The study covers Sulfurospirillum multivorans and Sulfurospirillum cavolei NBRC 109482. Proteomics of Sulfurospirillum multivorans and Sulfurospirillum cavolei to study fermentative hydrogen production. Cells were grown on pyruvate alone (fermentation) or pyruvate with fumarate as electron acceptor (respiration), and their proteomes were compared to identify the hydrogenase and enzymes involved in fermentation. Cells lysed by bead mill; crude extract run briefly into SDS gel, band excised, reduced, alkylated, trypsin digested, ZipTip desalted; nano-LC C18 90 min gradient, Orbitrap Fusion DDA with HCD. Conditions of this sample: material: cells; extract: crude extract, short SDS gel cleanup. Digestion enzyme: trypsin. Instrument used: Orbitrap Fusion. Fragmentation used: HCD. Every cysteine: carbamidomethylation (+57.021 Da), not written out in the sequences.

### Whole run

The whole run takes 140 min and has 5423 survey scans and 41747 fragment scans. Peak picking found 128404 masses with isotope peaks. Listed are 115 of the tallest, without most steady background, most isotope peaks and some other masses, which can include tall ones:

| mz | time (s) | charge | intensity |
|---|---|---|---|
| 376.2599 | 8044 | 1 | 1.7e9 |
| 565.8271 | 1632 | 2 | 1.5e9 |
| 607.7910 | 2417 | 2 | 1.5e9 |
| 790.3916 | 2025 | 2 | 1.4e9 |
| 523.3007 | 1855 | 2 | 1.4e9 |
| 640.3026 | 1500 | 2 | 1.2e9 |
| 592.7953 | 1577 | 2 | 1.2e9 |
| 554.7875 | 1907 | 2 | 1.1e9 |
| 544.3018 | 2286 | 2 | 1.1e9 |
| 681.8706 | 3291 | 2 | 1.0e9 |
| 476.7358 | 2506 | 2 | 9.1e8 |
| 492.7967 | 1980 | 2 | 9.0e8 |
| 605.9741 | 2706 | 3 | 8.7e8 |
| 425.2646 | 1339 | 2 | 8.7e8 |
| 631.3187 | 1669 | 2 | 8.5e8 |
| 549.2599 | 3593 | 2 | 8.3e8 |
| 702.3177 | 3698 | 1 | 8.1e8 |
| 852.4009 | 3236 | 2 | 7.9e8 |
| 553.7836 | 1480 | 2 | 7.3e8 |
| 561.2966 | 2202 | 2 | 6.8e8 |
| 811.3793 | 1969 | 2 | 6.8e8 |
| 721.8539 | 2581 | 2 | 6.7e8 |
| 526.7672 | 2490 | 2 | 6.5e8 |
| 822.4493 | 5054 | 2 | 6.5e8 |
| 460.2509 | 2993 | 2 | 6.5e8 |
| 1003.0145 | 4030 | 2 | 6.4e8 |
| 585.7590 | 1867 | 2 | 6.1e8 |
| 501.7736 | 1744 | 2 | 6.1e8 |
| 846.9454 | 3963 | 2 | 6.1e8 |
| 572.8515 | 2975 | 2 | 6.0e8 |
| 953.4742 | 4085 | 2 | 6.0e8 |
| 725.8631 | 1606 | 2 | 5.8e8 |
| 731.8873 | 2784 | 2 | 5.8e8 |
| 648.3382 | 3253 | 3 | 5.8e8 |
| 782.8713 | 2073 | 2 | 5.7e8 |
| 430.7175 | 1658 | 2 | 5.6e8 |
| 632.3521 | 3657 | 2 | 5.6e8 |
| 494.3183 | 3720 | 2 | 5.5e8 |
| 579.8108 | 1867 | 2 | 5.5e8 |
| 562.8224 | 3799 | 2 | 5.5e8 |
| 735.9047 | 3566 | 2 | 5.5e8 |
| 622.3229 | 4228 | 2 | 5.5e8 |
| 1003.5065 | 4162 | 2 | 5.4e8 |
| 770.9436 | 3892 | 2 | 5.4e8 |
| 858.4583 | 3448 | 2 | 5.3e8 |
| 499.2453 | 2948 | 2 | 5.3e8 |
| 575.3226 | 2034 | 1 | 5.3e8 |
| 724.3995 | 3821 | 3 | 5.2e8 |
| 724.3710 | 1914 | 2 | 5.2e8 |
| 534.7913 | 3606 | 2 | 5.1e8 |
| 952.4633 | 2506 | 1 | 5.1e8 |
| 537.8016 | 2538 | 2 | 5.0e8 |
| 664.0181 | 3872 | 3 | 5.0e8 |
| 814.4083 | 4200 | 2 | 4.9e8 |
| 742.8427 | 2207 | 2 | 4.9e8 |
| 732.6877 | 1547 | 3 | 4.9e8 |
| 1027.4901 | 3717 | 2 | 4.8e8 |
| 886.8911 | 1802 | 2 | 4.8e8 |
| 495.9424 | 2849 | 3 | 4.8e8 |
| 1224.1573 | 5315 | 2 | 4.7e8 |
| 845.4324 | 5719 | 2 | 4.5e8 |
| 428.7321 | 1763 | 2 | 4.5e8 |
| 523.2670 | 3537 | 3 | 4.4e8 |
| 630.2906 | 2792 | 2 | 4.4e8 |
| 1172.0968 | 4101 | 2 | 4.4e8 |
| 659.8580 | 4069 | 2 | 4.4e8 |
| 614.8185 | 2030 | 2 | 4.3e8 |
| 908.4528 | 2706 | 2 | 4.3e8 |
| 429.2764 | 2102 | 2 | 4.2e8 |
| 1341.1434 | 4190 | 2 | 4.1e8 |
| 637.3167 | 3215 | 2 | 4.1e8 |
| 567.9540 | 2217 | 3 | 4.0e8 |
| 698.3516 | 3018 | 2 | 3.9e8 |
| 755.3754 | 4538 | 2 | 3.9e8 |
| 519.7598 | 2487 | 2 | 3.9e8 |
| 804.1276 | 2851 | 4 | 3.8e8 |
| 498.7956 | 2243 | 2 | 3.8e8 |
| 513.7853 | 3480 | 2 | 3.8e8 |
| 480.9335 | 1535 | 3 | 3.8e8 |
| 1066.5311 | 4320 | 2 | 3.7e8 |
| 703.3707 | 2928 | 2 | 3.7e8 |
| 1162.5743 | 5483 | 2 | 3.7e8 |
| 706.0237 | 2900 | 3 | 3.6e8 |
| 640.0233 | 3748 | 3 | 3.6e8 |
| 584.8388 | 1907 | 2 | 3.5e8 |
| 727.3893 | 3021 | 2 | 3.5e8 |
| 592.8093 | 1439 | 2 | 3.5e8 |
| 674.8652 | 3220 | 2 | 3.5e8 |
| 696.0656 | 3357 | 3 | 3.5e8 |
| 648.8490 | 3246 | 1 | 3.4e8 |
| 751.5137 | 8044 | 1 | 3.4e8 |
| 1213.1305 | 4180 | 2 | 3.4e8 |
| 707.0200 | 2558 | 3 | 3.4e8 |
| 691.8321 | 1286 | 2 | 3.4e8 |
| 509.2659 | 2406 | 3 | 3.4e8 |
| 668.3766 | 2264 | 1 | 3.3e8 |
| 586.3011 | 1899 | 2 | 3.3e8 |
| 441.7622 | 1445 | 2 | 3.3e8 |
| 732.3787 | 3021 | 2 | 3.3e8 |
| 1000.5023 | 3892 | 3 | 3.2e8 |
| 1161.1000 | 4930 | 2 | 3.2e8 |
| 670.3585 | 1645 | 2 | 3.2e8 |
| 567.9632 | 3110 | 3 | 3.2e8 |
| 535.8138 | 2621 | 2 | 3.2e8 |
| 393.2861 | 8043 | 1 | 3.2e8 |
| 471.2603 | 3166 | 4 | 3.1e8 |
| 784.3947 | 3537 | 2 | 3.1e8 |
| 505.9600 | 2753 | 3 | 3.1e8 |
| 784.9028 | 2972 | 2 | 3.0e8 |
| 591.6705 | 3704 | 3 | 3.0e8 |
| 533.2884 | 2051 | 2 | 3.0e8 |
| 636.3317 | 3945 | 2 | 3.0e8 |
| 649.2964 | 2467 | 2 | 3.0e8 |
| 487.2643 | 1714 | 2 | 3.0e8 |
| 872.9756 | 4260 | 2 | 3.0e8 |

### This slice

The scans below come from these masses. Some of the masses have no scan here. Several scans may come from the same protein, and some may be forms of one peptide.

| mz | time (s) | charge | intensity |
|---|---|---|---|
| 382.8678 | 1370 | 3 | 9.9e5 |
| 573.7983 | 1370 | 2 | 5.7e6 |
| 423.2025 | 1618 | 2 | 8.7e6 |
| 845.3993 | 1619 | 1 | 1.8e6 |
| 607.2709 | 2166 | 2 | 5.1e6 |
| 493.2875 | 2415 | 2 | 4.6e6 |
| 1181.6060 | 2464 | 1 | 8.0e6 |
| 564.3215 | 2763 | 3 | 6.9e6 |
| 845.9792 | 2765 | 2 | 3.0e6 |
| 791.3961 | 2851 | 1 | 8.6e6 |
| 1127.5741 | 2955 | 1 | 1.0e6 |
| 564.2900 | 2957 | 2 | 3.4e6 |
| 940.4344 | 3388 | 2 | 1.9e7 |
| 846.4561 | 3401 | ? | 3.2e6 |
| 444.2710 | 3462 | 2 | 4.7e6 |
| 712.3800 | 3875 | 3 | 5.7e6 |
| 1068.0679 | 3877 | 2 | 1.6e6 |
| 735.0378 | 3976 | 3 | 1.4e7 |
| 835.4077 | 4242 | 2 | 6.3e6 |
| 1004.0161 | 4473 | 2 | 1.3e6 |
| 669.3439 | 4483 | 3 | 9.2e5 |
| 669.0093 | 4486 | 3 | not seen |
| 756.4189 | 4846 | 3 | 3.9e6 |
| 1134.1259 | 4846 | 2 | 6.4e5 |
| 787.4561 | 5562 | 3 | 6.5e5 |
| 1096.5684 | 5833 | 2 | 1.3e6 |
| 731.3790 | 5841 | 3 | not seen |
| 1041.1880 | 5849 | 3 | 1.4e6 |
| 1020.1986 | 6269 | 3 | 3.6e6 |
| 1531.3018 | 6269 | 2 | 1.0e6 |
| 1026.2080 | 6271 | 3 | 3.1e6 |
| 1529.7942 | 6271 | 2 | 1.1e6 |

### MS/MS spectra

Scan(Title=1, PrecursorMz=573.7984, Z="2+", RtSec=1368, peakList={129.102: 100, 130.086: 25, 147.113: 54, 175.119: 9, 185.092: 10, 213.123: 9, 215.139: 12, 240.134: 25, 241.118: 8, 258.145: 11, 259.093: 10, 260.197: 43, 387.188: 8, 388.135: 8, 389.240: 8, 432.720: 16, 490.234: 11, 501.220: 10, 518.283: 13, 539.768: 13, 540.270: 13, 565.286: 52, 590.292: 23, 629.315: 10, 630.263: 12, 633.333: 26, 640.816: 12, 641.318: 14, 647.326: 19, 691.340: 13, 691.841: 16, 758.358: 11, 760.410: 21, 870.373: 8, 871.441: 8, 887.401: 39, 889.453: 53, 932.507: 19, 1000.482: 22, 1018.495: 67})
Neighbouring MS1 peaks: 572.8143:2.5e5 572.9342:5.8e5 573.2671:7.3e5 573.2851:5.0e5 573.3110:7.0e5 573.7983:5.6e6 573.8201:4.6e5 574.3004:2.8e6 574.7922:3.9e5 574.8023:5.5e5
Fragment matches: 147.11 (y1), 260.20 (y2), 389.24 (y3), 518.28 (y4), 647.33 (y5), 760.41 (y6), 889.45 (y7), 1018.50 (y8), 258.15 (b2), 387.19 (b3), 629.32 (b5), 758.36 (b6), 887.40 (b7), 1000.48 (b8), 129.10 (y1-H2O), 130.09 (y1-NH3), 871.44 (y7-H2O), 240.13 (b2-H2O), 241.12 (b2-NH3), 870.37 (b7-NH3), 565.29 (p-NH3 2+), 259.09 (internal EE), 388.14 (internal EEE), 501.22 (internal EEIE)
Peptide call: KEEIEEEIK
Reliability: firm
Source protein: Peptide chain release factor 1 (prfA, A0AA86AL07)

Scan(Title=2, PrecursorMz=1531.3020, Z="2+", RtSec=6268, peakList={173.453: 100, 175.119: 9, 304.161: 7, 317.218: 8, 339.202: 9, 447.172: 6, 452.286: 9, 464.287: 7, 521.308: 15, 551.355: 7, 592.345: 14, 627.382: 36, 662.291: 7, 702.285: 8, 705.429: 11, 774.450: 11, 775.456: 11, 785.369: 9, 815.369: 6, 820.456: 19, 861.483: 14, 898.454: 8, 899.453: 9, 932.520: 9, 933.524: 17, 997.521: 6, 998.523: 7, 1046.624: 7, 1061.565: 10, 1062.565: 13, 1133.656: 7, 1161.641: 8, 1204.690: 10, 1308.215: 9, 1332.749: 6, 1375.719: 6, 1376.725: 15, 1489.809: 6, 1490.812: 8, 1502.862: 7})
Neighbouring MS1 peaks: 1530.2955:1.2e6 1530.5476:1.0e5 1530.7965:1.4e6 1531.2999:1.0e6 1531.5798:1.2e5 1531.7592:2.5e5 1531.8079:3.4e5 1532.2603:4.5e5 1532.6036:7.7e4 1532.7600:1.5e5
Fragment matches: 175.12 (y1), 304.16 (y2), 627.38 (y5), 774.45 (y6), 861.48 (y7), 932.52 (y8), 1061.57 (y9), 1375.72 (y12), 447.17 (b4), 785.37 (b8), 898.45 (b9), 997.52 (b10), 339.20 (internal PLGA), 452.29 (internal PLGAL), 551.36 (internal PLGALV), 775.46 (y6 M+1), 899.45 (b9 M+1), 933.52 (y8 M+1), 998.52 (b10 M+1), 1062.57 (y9 M+1), 1376.73 (y12 M+1)
Peptide call: TTDEPLGALVGGNTMLINTVEASFPLIER isolated at M+3
Reliability: good
Source protein: Outer membrane protein assembly factor BamA (SMUL_0310, A0AA86E1C2)

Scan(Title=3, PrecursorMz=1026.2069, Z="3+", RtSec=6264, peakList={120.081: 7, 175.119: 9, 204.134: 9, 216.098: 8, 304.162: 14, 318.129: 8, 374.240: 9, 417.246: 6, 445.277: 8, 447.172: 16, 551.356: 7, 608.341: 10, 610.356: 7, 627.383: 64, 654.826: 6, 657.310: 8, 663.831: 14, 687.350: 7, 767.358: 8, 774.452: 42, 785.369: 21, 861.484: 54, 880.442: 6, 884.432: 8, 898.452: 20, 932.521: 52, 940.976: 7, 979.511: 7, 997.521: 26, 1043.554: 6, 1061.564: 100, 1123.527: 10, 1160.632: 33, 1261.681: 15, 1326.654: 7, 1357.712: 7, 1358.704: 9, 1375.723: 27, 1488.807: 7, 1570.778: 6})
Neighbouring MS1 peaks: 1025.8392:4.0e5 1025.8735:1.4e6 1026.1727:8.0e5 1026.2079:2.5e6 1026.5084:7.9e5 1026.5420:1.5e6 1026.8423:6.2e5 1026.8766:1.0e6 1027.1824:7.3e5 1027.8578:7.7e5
Fragment matches: 175.12 (y1), 304.16 (y2), 417.25 (y3), 627.38 (y5), 774.45 (y6), 861.48 (y7), 932.52 (y8), 1061.56 (y9), 1160.63 (y10), 1261.68 (y11), 1375.72 (y12), 1488.81 (y13), 318.13 (b3), 447.17 (b4), 657.31 (b6), 785.37 (b8), 898.45 (b9), 997.52 (b10), 1326.65 (b14), 610.36 (y5-NH3), 1043.55 (y9-H2O), 1357.71 (y12-H2O), 1358.70 (y12-NH3), 767.36 (b8-H2O), 880.44 (b9-H2O), 979.51 (b10-H2O), 216.10 (internal NT), 551.36 (internal PLGALV), 120.08 (imm(F))
Peptide call: TTDEPLGALVGGNTM[Oxidation]LINTVEASFPLIER isolated at M+2
Reliability: good
Source protein: Outer membrane protein assembly factor BamA (SMUL_0310, A0AA86E1C2)

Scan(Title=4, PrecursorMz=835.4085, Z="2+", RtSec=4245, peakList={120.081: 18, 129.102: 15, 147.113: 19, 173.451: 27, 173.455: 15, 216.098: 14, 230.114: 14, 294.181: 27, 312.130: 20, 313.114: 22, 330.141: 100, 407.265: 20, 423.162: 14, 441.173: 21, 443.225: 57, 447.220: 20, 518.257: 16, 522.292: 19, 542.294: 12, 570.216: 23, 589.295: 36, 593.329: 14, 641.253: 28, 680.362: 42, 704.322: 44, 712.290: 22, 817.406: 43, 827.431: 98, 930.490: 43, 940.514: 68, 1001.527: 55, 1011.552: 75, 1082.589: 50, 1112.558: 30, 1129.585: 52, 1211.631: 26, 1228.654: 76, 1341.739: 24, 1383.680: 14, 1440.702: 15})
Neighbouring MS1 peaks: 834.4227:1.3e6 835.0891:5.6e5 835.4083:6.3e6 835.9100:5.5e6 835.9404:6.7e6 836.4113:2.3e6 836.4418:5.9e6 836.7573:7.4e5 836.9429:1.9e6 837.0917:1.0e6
Fragment matches: 147.11 (y1), 294.18 (y2), 407.27 (y3), 522.29 (y4), 593.33 (y5), 680.36 (y6), 827.43 (y7), 940.51 (y8), 1011.55 (y9), 1082.59 (y10), 1211.63 (y11), 1383.68 (y13), 1440.70 (y14), 230.11 (b3), 129.10 (y1-H2O), 441.17 (b6-H2O), 570.22 (b7-H2O), 641.25 (b8-H2O), 712.29 (b9-H2O), 216.10 (internal GTG), 120.08 (imm(F))
Peptide call: AGTGGDEAAIFSADLFK
Reliability: firm
Source protein: Peptide chain release factor 1 (prfA, A0AA86AL07)
Likely interfering peptide: NSQIVQALIDAANEGK (2+), giving 330.14 (b3), 443.23 (b4), 447.22 (y4), 518.26 (y5), 542.29 (b5), 589.30 (y6), 704.32 (y7), 817.41 (y8), 930.49 (y9), 1001.53 (y10), 1129.59 (y11), 1228.65 (y12), 1341.74 (y13)

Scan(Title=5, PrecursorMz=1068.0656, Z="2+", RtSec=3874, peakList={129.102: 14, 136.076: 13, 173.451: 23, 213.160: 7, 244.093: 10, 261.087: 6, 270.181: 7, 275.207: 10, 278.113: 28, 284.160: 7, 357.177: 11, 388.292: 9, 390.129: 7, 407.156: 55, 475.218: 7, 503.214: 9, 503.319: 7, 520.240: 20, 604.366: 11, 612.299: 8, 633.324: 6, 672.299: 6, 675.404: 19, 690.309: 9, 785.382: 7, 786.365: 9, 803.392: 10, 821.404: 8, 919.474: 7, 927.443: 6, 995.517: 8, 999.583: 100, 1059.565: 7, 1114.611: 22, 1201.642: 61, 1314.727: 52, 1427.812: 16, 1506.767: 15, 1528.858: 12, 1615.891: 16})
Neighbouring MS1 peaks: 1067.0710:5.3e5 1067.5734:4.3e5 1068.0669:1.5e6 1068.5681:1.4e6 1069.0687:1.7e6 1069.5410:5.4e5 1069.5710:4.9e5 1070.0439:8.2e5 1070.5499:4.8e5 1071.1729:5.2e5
Fragment matches: 275.21 (y2), 388.29 (y3), 503.32 (y4), 604.37 (y5), 675.40 (y6), 999.58 (y9), 1114.61 (y10), 1201.64 (y11), 1314.73 (y12), 1427.81 (y13), 1528.86 (y14), 1615.89 (y15), 278.11 (b2), 407.16 (b3), 520.24 (b4), 821.40 (b7), 129.10 (y1-H2O), 261.09 (b2-NH3), 390.13 (b3-NH3), 503.21 (b4-NH3), 690.31 (b6-H2O), 803.39 (b7-H2O), 244.09 (internal NE), 357.18 (internal NEL), 612.30 (internal PNIATD), 136.08 (imm(Y))
Peptide call: YNELSTLLSDPNIATDIKK
Reliability: firm
Source protein: Peptide chain release factor 1 (prfA, A0AA86AL07)

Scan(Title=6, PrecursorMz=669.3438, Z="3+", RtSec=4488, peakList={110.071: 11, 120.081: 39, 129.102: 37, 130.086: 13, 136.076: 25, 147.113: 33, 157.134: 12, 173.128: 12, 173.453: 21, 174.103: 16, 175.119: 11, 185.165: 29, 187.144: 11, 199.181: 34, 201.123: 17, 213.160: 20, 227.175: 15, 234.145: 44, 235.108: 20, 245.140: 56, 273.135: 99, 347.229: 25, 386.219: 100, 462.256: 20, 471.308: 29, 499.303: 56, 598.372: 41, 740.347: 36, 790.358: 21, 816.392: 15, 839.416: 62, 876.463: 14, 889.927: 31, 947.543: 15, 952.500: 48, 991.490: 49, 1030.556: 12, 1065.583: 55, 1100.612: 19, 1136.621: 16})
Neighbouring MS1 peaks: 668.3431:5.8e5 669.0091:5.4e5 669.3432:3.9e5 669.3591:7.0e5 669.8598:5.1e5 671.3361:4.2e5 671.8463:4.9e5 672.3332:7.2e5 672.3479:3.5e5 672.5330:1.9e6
Fragment matches: 175.12 (y1), 1030.56 (y9), 816.39 (y14 2+), 889.93 (y15 2+), 227.18 (b2), 199.18 (a2), 120.08 (imm(F))
Peptide call: LLFDDEELGELAKDELR isolated at M+1
Reliability: fair
Source protein: Peptide chain release factor 1 (prfA, A0AA86AL07), if the peptide is right

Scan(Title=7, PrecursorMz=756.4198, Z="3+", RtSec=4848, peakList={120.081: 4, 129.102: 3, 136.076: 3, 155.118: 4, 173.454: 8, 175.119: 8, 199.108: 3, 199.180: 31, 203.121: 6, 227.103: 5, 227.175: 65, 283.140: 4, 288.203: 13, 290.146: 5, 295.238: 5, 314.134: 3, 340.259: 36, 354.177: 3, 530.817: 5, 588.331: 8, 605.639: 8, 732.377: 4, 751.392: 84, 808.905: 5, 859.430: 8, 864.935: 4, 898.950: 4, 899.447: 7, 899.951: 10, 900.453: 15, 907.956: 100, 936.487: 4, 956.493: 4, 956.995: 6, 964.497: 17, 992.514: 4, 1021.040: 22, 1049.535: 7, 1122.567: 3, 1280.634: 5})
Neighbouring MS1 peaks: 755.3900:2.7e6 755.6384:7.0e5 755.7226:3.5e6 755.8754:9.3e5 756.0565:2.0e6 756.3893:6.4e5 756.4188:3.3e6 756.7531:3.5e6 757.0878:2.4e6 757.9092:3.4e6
Fragment matches: 175.12 (y1), 288.20 (y2), 530.82 (y8 2+), 588.33 (y9 2+), 751.39 (y12 2+), 808.91 (y13 2+), 859.43 (y14 2+), 907.96 (y15 2+), 964.50 (y16 2+), 1021.04 (y17 2+), 227.18 (b2), 340.26 (b3), 898.95 (y15-H2O 2+), 899.45 (y15-NH3 2+), 199.18 (a2), 199.11 (internal PT), 314.13 (internal PTD), 120.08 (imm(F)), 899.95 (y15-NH3 2+ M+1), 900.45 (y15-NH3 2+ M+2)
Peptide call: LLLLPTDPNDDRNIFLEIR
Reliability: firm
Source protein: Peptide chain release factor 1 (prfA, A0AA86AL07)

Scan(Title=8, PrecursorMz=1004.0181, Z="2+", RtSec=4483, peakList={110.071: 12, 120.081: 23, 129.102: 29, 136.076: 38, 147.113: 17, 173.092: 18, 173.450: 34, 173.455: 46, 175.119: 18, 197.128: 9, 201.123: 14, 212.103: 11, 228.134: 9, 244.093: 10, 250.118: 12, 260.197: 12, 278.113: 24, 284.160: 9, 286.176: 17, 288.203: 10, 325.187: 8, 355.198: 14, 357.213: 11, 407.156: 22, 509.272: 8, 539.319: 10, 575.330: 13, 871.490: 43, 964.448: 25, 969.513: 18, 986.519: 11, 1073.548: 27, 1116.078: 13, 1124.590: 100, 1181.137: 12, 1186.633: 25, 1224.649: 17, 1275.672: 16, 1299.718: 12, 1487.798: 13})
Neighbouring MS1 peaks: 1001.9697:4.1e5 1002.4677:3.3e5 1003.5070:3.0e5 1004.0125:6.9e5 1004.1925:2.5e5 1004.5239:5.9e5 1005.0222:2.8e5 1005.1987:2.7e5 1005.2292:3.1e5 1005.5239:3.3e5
Relative to scan 5, the neutral mass is about 128.09 Da lighter. The peaks in common include scan 5's b2 and b3. Moved by the same mass: that scan's y2 to 147.11 (y1 here), y3 to 260.20 (y2 here), y9 to 871.49 (y8 here), y10 to 986.52 (y9 here), y11 to 1073.55 (y10 here).
Fragment matches: 147.11 (y1), 260.20 (y2), 871.49 (y8), 986.52 (y9), 1073.55 (y10), 1186.63 (y11), 1299.72 (y12), 1487.80 (y14), 278.11 (b2), 407.16 (b3), 129.10 (y1-H2O), 357.21 (y3-H2O), 250.12 (a2), 286.18 (internal IAT), 325.19 (internal PNI), 136.08 (imm(Y))
Peptide call: YNELSTLLSDPNIATDIK
Reliability: firm
Source protein: Peptide chain release factor 1 (prfA, A0AA86AL07)

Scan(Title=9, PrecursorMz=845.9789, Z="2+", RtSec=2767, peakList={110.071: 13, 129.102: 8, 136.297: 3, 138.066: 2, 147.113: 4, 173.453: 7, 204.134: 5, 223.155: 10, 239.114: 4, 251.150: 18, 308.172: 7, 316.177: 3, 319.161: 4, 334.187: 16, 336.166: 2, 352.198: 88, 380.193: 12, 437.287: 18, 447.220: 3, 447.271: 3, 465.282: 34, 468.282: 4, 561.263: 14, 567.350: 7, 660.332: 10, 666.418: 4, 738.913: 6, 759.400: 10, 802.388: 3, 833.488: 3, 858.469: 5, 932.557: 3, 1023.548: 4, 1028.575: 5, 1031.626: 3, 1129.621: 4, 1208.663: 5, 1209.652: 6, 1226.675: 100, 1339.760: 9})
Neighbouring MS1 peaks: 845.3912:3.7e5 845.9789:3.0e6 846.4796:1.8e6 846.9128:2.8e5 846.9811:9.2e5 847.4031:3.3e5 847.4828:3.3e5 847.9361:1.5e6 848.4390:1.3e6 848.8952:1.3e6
Fragment matches: 147.11 (y1), 204.13 (y2), 319.16 (y3), 447.22 (y4), 561.26 (y5), 660.33 (y6), 759.40 (y7), 858.47 (y8), 1028.58 (y10), 1129.62 (y11), 1226.68 (y12), 1339.76 (y13), 738.91 (y14 2+), 352.20 (b3), 465.28 (b4), 833.49 (b8), 932.56 (b9), 1031.63 (b10), 129.10 (y1-H2O), 1208.66 (y12-H2O), 1209.65 (y12-NH3), 334.19 (b3-H2O), 447.27 (b4-H2O), 437.29 (a4), 223.16 (internal HL-CO), 239.11 (internal TH), 251.15 (internal HL), 468.28 (internal PTGLV), 567.35 (internal PTGLVV), 110.07 (imm(H))
Peptide call: ITHLPTGLVVVNQDGK
Reliability: good
Other candidates: ITHLPTGIVVVNQDGK, speculative
Source protein: Peptide chain release factor 1 (prfA, A0AA86AL07)

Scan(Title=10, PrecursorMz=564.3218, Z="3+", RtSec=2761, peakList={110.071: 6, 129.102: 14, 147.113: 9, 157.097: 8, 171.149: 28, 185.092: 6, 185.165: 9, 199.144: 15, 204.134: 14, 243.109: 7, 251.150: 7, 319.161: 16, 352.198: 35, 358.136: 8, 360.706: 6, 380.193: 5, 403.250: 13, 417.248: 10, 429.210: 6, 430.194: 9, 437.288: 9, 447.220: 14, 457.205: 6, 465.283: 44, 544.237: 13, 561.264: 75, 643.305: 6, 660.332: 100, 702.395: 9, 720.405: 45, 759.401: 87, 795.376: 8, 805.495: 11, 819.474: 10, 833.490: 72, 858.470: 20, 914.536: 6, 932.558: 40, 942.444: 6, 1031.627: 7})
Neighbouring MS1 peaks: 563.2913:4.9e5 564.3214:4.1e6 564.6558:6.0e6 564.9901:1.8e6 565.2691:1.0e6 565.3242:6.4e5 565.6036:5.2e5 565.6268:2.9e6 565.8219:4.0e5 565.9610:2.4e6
The same neutral mass as scan 9, in a different charge state and at about the same time. Recurring here: that scan's y1, y2, y3, y4, y5, y6, y7 and y8.
Fragment matches: 147.11 (y1), 204.13 (y2), 319.16 (y3), 447.22 (y4), 561.26 (y5), 660.33 (y6), 759.40 (y7), 858.47 (y8), 352.20 (b3), 465.28 (b4), 720.41 (b7), 360.71 (b7 2+), 833.49 (b8), 417.25 (b8 2+), 932.56 (b9), 1031.63 (b10), 129.10 (y1-H2O), 429.21 (y4-H2O), 430.19 (y4-NH3), 544.24 (y5-NH3), 643.31 (y6-NH3), 702.40 (b7-H2O), 437.29 (a4), 805.50 (a8), 171.15 (internal VV-CO), 199.14 (internal VV), 243.11 (internal NQ), 251.15 (internal HL), 358.14 (internal NQD), 457.21 (internal VNQD), 110.07 (imm(H))
Peptide call: ITHLPTGLVVVNQDGK
Reliability: good
Other candidates: ITHLPTGIVVVNQDGK, speculative
Source protein: Peptide chain release factor 1 (prfA, A0AA86AL07)

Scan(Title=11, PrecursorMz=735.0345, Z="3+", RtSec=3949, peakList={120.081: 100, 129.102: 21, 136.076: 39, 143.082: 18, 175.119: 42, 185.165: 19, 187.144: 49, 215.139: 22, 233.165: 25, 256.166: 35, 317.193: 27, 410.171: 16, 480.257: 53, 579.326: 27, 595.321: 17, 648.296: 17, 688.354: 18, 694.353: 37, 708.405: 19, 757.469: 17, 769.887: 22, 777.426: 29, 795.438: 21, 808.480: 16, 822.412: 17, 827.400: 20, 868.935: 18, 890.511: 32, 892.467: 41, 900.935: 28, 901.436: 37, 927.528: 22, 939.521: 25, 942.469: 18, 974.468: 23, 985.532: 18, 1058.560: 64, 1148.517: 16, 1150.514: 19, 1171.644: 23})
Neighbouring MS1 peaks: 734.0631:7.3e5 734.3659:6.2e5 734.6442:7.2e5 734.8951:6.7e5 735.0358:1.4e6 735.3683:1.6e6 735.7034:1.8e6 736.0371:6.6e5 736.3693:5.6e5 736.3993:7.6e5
Fragment matches: 175.12 (y1), 757.47 (y6), 1058.56 (y9), 1171.64 (y10), 688.35 (y12 2+), 769.89 (y13 2+), 827.40 (y14 2+), 900.94 (y15 2+), 974.47 (y16 2+), 143.08 (b2), 256.17 (b3), 868.94 (y15-CH4SO 2+), 942.47 (y16-CH4SO 2+), 410.17 (internal FFD), 120.08 (imm(F)), 136.08 (imm(Y)), 901.44 (y15 2+ M+1)
Peptide call: AAIFFDYGM[Oxidation]IGEDNLNIKR
Reliability: firm
Source protein: Outer membrane protein assembly factor BamA (SMUL_0310, A0AA86E1C2)

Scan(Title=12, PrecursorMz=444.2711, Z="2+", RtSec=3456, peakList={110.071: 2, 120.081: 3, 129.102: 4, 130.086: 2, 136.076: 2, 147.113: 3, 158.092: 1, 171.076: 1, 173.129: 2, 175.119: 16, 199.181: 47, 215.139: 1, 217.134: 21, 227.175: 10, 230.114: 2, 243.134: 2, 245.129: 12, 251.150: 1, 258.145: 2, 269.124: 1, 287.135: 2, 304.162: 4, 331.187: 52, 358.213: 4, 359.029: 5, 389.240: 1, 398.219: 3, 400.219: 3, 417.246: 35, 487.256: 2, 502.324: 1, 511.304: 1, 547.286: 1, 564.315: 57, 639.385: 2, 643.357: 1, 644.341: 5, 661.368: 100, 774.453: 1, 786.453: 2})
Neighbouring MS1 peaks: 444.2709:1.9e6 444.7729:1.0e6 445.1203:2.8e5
Fragment matches: 175.12 (y1), 304.16 (y2), 417.25 (y3), 564.32 (y4), 661.37 (y5), 331.19 (y5 2+), 774.45 (y6), 227.18 (b2), 158.09 (y1-NH3), 287.14 (y2-NH3), 400.22 (y3-NH3), 547.29 (y4-NH3), 643.36 (y5-H2O), 644.34 (y5-NH3), 199.18 (a2), 215.14 (internal LE-CO), 217.13 (internal PF-CO), 243.13 (internal LE), 245.13 (internal PF), 358.21 (internal LPF), 487.26 (internal PFLE), 120.08 (imm(F))
Peptide call: LLPFLER
Reliability: firm
Source protein: Peptide chain release factor 1 (prfA, A0AA86AL07)
Likely interfering peptide: ISTQLFHLLEK (3+), giving 147.11 (y1), 389.24 (y3), 502.32 (y4), 639.39 (y5), 786.45 (y6)

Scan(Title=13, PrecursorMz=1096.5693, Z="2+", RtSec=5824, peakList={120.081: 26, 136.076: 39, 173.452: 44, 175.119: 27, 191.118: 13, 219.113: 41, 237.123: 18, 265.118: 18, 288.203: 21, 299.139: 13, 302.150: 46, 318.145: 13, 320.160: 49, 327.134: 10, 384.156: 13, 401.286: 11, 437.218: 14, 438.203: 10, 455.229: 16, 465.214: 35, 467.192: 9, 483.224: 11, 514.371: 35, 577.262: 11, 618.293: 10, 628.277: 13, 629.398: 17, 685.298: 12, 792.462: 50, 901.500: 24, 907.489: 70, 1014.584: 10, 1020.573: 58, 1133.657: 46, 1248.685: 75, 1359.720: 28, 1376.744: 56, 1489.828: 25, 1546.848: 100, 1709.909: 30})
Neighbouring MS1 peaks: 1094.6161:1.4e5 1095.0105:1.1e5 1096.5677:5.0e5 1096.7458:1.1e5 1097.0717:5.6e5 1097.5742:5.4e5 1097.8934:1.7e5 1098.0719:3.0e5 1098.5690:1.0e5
Fragment matches: 175.12 (y1), 288.20 (y2), 401.29 (y3), 514.37 (y4), 629.40 (y5), 792.46 (y6), 907.49 (y7), 1020.57 (y8), 1133.66 (y9), 1248.69 (y10), 1376.74 (y11), 1489.83 (y12), 1546.85 (y13), 1709.91 (y14), 219.11 (b2), 320.16 (b3), 483.22 (b4), 1359.72 (y11-NH3), 302.15 (b3-H2O), 465.21 (b4-H2O), 628.28 (b5-H2O), 685.30 (b6-H2O), 191.12 (a2), 455.23 (a4), 237.12 (internal TY-CO), 265.12 (internal TY), 299.14 (internal YY-CO), 327.13 (internal YY), 384.16 (internal YYG), 120.08 (imm(F)), 136.08 (imm(Y))
Peptide call: FATYYGLQDLIDYDLILR
Reliability: firm
Source protein: Outer membrane protein assembly factor BamA (SMUL_0310, A0AA86E1C2)

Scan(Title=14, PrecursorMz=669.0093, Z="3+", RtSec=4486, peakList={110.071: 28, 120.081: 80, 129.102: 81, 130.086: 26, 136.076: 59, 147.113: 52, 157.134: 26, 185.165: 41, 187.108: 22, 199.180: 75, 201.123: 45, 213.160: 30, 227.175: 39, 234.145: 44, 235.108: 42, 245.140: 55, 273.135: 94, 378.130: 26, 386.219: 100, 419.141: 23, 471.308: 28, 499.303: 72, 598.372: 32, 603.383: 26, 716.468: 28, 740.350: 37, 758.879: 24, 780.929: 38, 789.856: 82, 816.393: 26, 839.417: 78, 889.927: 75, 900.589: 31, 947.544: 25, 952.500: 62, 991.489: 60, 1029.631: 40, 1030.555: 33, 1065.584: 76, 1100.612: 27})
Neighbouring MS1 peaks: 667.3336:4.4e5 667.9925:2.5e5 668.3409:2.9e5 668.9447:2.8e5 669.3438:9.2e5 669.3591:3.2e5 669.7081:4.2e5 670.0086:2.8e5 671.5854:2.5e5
Fragment matches: 1030.56 (y9), 758.88 (y13 2+), 816.39 (y14 2+), 889.93 (y15 2+), 227.18 (b2), 199.18 (a2), 120.08 (imm(F))
Peptide call: LLFDDEELGELAKDELR
Reliability: good
Source protein: Peptide chain release factor 1 (prfA, A0AA86AL07)

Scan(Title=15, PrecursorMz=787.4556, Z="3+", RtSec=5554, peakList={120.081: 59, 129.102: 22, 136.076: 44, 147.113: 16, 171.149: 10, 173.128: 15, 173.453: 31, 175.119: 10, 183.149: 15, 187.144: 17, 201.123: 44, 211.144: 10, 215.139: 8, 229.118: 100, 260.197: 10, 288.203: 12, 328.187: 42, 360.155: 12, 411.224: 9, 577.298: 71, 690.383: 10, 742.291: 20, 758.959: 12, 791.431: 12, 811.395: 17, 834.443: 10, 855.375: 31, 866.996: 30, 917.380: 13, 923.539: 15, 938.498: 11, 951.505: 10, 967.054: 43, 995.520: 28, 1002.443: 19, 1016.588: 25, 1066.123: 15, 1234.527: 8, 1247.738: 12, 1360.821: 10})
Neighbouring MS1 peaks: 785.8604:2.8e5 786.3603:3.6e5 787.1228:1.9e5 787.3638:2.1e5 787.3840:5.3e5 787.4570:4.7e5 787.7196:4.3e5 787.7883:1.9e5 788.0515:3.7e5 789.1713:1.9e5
Fragment matches: 147.11 (y1), 260.20 (y2), 187.14 (y3 2+), 1247.74 (y11), 1360.82 (y12), 758.96 (y14 2+), 867.00 (y16 2+), 923.54 (y17 2+), 967.05 (y18 2+), 1016.59 (y19 2+), 1066.12 (y20 2+), 229.12 (b2), 328.19 (b3), 129.10 (y1-H2O), 201.12 (a2), 136.08 (imm(Y))
Peptide call: VEVVSLSEGVLNGYKEVIALIK isolated at M+1
Reliability: firm
Source protein: Peptide chain release factor 1 (prfA, A0AA86AL07)

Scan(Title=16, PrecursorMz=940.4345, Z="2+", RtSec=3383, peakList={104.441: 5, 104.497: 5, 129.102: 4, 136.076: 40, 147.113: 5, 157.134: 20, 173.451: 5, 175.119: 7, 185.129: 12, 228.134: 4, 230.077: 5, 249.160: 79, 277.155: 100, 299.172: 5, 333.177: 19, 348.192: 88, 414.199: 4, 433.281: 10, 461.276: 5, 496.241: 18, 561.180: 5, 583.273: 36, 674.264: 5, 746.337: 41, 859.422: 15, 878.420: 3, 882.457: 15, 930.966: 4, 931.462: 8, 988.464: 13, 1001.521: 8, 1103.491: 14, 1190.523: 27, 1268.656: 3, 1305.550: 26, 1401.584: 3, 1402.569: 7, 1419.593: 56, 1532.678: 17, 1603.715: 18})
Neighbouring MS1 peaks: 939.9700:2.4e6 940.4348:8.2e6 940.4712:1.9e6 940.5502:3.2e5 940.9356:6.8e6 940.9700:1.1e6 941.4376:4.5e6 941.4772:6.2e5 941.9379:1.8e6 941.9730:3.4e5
Fragment matches: 147.11 (y1), 333.18 (y3), 496.24 (y4), 583.27 (y5), 746.34 (y6), 859.42 (y7), 988.46 (y8), 1103.49 (y9), 1190.52 (y10), 1305.55 (y11), 1419.59 (y12), 1532.68 (y13), 1603.72 (y14), 277.16 (b2), 348.19 (b3), 461.28 (b4), 129.10 (y1-H2O), 1401.58 (y12-H2O), 1402.57 (y12-NH3), 249.16 (a2), 433.28 (a4), 157.13 (internal LA-CO), 185.13 (internal LA), 228.13 (internal IN), 230.08 (internal ND), 299.17 (internal AIN), 414.20 (internal AIND), 136.08 (imm(Y))
Peptide call: YLAINDSDEIYSYGEK
Reliability: firm
Source protein: Outer membrane protein assembly factor BamA (SMUL_0310, A0AA86E1C2)

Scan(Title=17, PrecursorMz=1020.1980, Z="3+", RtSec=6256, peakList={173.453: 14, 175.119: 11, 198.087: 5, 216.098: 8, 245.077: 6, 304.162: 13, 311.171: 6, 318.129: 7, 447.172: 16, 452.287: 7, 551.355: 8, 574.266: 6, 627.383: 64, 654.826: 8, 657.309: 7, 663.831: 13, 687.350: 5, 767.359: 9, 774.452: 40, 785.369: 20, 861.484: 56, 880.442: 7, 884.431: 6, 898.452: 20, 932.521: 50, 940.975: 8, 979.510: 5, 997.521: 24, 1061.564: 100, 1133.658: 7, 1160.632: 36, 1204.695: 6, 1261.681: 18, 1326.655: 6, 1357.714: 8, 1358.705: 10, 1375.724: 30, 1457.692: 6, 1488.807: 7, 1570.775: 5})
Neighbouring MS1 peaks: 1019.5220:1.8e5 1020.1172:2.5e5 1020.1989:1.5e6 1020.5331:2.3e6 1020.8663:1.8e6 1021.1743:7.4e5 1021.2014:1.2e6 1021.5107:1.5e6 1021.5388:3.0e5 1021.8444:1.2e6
Fragment matches: 175.12 (y1), 304.16 (y2), 627.38 (y5), 774.45 (y6), 861.48 (y7), 932.52 (y8), 1061.56 (y9), 1160.63 (y10), 1261.68 (y11), 1375.72 (y12), 1488.81 (y13), 318.13 (b3), 447.17 (b4), 657.31 (b6), 785.37 (b8), 898.45 (b9), 997.52 (b10), 1326.66 (b14), 1457.69 (b15), 1570.78 (b16), 1357.71 (y12-H2O), 1358.71 (y12-NH3), 767.36 (b8-H2O), 880.44 (b9-H2O), 979.51 (b10-H2O), 198.09 (internal NT-H2O), 216.10 (internal NT), 245.08 (internal DE), 452.29 (internal PLGAL), 551.36 (internal PLGALV)
Peptide call: TTDEPLGALVGGNTMLINTVEASFPLIER
Reliability: firm
Source protein: Outer membrane protein assembly factor BamA (SMUL_0310, A0AA86E1C2)

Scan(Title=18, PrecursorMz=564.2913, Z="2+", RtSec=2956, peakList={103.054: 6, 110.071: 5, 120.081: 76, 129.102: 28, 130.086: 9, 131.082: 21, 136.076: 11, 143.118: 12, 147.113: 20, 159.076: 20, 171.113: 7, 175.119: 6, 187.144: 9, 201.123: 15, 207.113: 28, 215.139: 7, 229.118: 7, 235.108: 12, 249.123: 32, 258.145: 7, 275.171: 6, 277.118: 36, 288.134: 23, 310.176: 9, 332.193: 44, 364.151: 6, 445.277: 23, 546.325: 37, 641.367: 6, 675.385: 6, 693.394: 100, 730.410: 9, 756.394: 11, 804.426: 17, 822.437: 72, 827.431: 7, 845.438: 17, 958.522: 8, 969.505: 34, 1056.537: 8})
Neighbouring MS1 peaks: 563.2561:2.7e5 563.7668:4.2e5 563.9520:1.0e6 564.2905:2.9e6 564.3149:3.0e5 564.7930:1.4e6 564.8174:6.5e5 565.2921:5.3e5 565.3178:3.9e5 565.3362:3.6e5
Fragment matches: 147.11 (y1), 275.17 (y2), 332.19 (y3), 445.28 (y4), 546.33 (y5), 693.39 (y6), 822.44 (y7), 969.51 (y8), 1056.54 (y9), 159.08 (b2), 129.10 (y1-H2O), 130.09 (y1-NH3), 258.15 (y2-NH3), 675.39 (y6-H2O), 804.43 (y7-H2O), 288.13 (b3-H2O), 131.08 (a2), 143.12 (internal IG-CO), 171.11 (internal IG), 187.14 (internal TI-CO), 207.11 (internal SF-CO), 215.14 (internal TI), 235.11 (internal SF), 249.12 (internal FT), 277.12 (internal FE), 364.15 (internal SFE), 120.08 (imm(F))
Peptide call: ASFEFTIGQK
Reliability: firm
Source protein: Outer membrane protein assembly factor BamA (SMUL_0310, A0AA86E1C2)

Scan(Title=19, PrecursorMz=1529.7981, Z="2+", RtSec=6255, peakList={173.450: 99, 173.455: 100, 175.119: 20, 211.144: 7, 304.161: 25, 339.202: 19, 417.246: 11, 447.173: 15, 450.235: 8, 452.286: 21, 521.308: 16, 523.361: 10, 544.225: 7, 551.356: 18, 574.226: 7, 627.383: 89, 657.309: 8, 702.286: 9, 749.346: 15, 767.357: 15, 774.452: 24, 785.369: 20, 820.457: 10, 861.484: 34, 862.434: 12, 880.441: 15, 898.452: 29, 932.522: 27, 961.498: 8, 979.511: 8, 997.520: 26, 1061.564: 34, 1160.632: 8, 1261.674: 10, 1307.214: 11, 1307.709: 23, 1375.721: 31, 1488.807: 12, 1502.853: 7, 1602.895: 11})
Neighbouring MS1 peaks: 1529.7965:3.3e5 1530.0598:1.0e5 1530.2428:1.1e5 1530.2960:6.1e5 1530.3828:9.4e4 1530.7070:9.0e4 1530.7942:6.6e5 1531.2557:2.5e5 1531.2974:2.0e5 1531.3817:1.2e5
The same neutral mass as scan 17, at another charge and at about the same time. Shared peaks include that scan's y6, y7, y8, y9, y10, y11, y12 and y13.
Fragment matches: 175.12 (y1), 304.16 (y2), 417.25 (y3), 627.38 (y5), 774.45 (y6), 861.48 (y7), 932.52 (y8), 1061.56 (y9), 1160.63 (y10), 1261.67 (y11), 1375.72 (y12), 1488.81 (y13), 447.17 (b4), 544.23 (b5), 657.31 (b6), 785.37 (b8), 898.45 (b9), 997.52 (b10), 767.36 (b8-H2O), 880.44 (b9-H2O), 979.51 (b10-H2O), 211.14 (internal PL), 339.20 (internal PLGA), 452.29 (internal PLGAL), 551.36 (internal PLGALV)
Peptide call: TTDEPLGALVGGNTMLINTVEASFPLIER
Reliability: firm
Source protein: Outer membrane protein assembly factor BamA (SMUL_0310, A0AA86E1C2)

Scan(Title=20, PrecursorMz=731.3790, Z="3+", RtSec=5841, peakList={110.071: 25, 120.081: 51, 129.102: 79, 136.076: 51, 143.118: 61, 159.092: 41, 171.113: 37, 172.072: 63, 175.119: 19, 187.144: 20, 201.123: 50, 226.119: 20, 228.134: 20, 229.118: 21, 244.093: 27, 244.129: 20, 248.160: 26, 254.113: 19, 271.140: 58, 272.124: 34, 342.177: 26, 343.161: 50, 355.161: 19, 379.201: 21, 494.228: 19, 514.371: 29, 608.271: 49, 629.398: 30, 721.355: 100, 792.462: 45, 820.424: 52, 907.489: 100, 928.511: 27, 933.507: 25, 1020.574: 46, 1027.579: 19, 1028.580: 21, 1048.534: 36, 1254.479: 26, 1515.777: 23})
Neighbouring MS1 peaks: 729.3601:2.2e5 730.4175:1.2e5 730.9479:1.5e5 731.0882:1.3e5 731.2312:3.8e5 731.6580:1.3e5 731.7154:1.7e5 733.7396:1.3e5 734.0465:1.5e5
Same neutral mass as scan 13, at another charge and at about the same time. Shared peaks include scan 13's y1, y4, y5, y6, y7 and y8.
Fragment matches: 175.12 (y1), 514.37 (y4), 629.40 (y5), 792.46 (y6), 907.49 (y7), 1020.57 (y8), 120.08 (imm(F)), 136.08 (imm(Y))
Peptide call: FATYYGLQDLIDYDLILR
Reliability: good
Source protein: Outer membrane protein assembly factor BamA (SMUL_0310, A0AA86E1C2)

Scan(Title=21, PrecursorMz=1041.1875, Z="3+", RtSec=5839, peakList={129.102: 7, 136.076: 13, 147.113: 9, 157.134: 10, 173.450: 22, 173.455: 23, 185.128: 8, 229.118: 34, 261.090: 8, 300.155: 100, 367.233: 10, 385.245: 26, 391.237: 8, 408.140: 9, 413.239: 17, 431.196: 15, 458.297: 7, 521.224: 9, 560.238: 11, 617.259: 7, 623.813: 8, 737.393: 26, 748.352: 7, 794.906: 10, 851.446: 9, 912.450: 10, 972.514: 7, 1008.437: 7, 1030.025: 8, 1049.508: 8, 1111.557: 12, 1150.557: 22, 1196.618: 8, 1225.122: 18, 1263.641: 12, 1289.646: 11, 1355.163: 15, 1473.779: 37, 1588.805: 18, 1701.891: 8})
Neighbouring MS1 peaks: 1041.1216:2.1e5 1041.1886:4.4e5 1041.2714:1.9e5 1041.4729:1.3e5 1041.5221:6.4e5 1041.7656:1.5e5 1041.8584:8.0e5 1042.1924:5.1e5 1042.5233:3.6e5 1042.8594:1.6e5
Fragment matches: 147.11 (y1), 391.24 (y3), 912.45 (y7), 1049.51 (y8), 1150.56 (y9), 1263.64 (y10), 1473.78 (y12), 737.39 (y12 2+), 1588.81 (y13), 794.91 (y13 2+), 1701.89 (y14), 851.45 (y14 2+), 972.51 (y16 2+), 1030.03 (y17 2+), 1111.56 (y18 2+), 1196.62 (y20 2+), 1225.12 (y21 2+), 1289.65 (y22 2+), 1355.16 (y23 2+), 229.12 (b2), 300.16 (b3), 413.24 (b4), 129.10 (y1-H2O), 623.81 (y10-NH3 2+), 385.25 (a4), 157.13 (internal AI-CO), 185.13 (internal AI), 261.09 (internal ME), 408.14 (internal YDE), 431.20 (internal DAIM), 521.22 (internal LYDE), 136.08 (imm(Y))
Peptide call: LDAIMEGGLYDEIIDPIITHYQTELMK
Reliability: firm
Source protein: Peptide chain release factor 1 (prfA, A0AA86AL07)

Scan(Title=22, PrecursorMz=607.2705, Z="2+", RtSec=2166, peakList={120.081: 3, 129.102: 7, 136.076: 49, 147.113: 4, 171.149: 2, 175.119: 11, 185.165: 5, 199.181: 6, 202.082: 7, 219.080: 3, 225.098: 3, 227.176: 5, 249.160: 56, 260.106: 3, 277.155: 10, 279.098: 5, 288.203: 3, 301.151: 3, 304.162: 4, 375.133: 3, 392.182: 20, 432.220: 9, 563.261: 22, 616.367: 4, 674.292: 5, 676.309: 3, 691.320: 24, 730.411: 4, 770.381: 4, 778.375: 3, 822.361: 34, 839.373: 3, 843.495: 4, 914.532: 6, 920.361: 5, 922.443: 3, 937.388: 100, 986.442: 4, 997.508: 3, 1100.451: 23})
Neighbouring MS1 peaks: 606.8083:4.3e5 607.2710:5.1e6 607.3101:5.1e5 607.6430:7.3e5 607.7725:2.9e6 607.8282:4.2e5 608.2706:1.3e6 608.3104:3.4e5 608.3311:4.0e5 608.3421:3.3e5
Fragment matches: 175.12 (y1), 304.16 (y2), 432.22 (y3), 563.26 (y4), 691.32 (y5), 822.36 (y6), 937.39 (y7), 1100.45 (y8), 277.16 (b2), 392.18 (b3), 674.29 (y5-NH3), 920.36 (y7-NH3), 249.16 (a2), 260.11 (internal MQ), 279.10 (internal YD), 375.13 (internal DMQ), 136.08 (imm(Y))
Peptide call: LYDMQMQER
Reliability: firm
Source protein: Peptide chain release factor 1 (prfA, A0AA86AL07)
Likely interfering peptide: SNVAINPSSVVK (2+), giving 147.11 (y1), 202.08 (b2), 301.15 (b3), 616.37 (y6), 730.41 (y7), 843.50 (y8), 914.53 (y9)

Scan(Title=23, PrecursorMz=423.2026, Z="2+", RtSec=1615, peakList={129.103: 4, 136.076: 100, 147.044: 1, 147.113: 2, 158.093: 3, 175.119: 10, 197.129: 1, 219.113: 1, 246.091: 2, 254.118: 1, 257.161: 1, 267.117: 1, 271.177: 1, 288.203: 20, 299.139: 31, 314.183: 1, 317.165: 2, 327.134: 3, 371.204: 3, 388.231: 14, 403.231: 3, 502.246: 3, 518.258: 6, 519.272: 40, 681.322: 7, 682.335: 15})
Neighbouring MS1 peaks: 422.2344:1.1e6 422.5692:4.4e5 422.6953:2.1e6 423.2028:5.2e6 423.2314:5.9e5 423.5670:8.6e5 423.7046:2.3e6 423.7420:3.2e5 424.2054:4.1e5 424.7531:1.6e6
Fragment matches: 175.12 (y1), 388.23 (y4), 519.27 (y5), 682.34 (y6), 327.13 (b2), 158.09 (y1-NH3), 257.16 (y2-NH3), 314.18 (y3-NH3), 371.20 (y4-NH3), 502.25 (y5-NH3), 299.14 (a2), 246.09 (internal MGG), 136.08 (imm(Y))
Peptide call: YYMGGVR
Reliability: firm
Source protein: Outer membrane protein assembly factor BamA (SMUL_0310, A0AA86E1C2)

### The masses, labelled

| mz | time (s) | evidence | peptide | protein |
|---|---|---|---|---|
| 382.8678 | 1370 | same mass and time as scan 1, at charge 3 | KEEIEEEIK | prfA |
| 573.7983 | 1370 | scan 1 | KEEIEEEIK | prfA |
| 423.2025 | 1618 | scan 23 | YYMGGVR | Outer membrane protein assembly factor BamA (A0AA86E1C2) |
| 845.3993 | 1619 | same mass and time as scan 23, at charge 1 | YYMGGVR | Outer membrane protein assembly factor BamA (A0AA86E1C2) |
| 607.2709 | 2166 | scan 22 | LYDMQMQER | prfA |
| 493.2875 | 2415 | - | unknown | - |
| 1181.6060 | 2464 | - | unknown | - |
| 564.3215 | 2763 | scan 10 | ITHLPTGLVVVNQDGK | prfA |
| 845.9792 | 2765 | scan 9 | ITHLPTGLVVVNQDGK | prfA |
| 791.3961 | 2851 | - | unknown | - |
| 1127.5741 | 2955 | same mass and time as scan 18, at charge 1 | ASFEFTIGQK | Outer membrane protein assembly factor BamA (A0AA86E1C2) |
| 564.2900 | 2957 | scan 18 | ASFEFTIGQK | Outer membrane protein assembly factor BamA (A0AA86E1C2) |
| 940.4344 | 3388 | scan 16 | YLAINDSDEIYSYGEK | Outer membrane protein assembly factor BamA (A0AA86E1C2) |
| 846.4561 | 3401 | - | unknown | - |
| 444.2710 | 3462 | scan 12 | LLPFLER | prfA |
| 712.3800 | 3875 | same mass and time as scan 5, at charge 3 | YNELSTLLSDPNIATDIKK | prfA |
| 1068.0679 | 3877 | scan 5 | YNELSTLLSDPNIATDIKK | prfA |
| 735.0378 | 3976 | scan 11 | AAIFFDYGM[Oxidation]IGEDNLNIKR | Outer membrane protein assembly factor BamA (A0AA86E1C2) |
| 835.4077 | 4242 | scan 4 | AGTGGDEAAIFSADLFK | prfA |
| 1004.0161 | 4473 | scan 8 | YNELSTLLSDPNIATDIK | prfA |
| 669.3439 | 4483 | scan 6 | LLFDDEELGELAKDELR isolated at M+1 (uncertain) | prfA, if the peptide is right |
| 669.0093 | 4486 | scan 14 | LLFDDEELGELAKDELR | prfA |
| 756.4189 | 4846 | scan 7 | LLLLPTDPNDDRNIFLEIR | prfA |
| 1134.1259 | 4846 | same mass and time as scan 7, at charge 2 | LLLLPTDPNDDRNIFLEIR | prfA |
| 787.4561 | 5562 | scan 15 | VEVVSLSEGVLNGYKEVIALIK isolated at M+1 | prfA |
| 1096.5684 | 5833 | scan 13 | FATYYGLQDLIDYDLILR | Outer membrane protein assembly factor BamA (A0AA86E1C2) |
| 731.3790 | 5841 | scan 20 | FATYYGLQDLIDYDLILR | Outer membrane protein assembly factor BamA (A0AA86E1C2) |
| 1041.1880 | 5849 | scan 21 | LDAIMEGGLYDEIIDPIITHYQTELMK | prfA |
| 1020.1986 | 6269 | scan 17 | TTDEPLGALVGGNTMLINTVEASFPLIER | Outer membrane protein assembly factor BamA (A0AA86E1C2) |
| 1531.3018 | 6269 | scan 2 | TTDEPLGALVGGNTMLINTVEASFPLIER isolated at M+3 | Outer membrane protein assembly factor BamA (A0AA86E1C2) |
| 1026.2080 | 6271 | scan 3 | TTDEPLGALVGGNTM[Oxidation]LINTVEASFPLIER isolated at M+2 | Outer membrane protein assembly factor BamA (A0AA86E1C2) |
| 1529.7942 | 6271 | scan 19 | TTDEPLGALVGGNTMLINTVEASFPLIER | Outer membrane protein assembly factor BamA (A0AA86E1C2) |

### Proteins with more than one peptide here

- Scans 1, 4, 5, 7, 8, 9, 10, 12, 14, 15, 21 and 22: 11 peptides of Peptide chain release factor 1 (prfA, A0AA86AL07). These scans cover residues 6-31, 64-80, 86-130, 143-164, 242-257, 274-282 and 325-351 of its 355 residues. Scan 6 may belong here too.
- Scans 2, 3, 11, 13, 16, 17, 18, 19, 20 and 23: 6 peptides of Outer membrane protein assembly factor BamA (SMUL_0310, A0AA86E1C2). These scans cover residues 590-607, 614-636, 654-682, 687-705 and 738-747 of its 748 residues.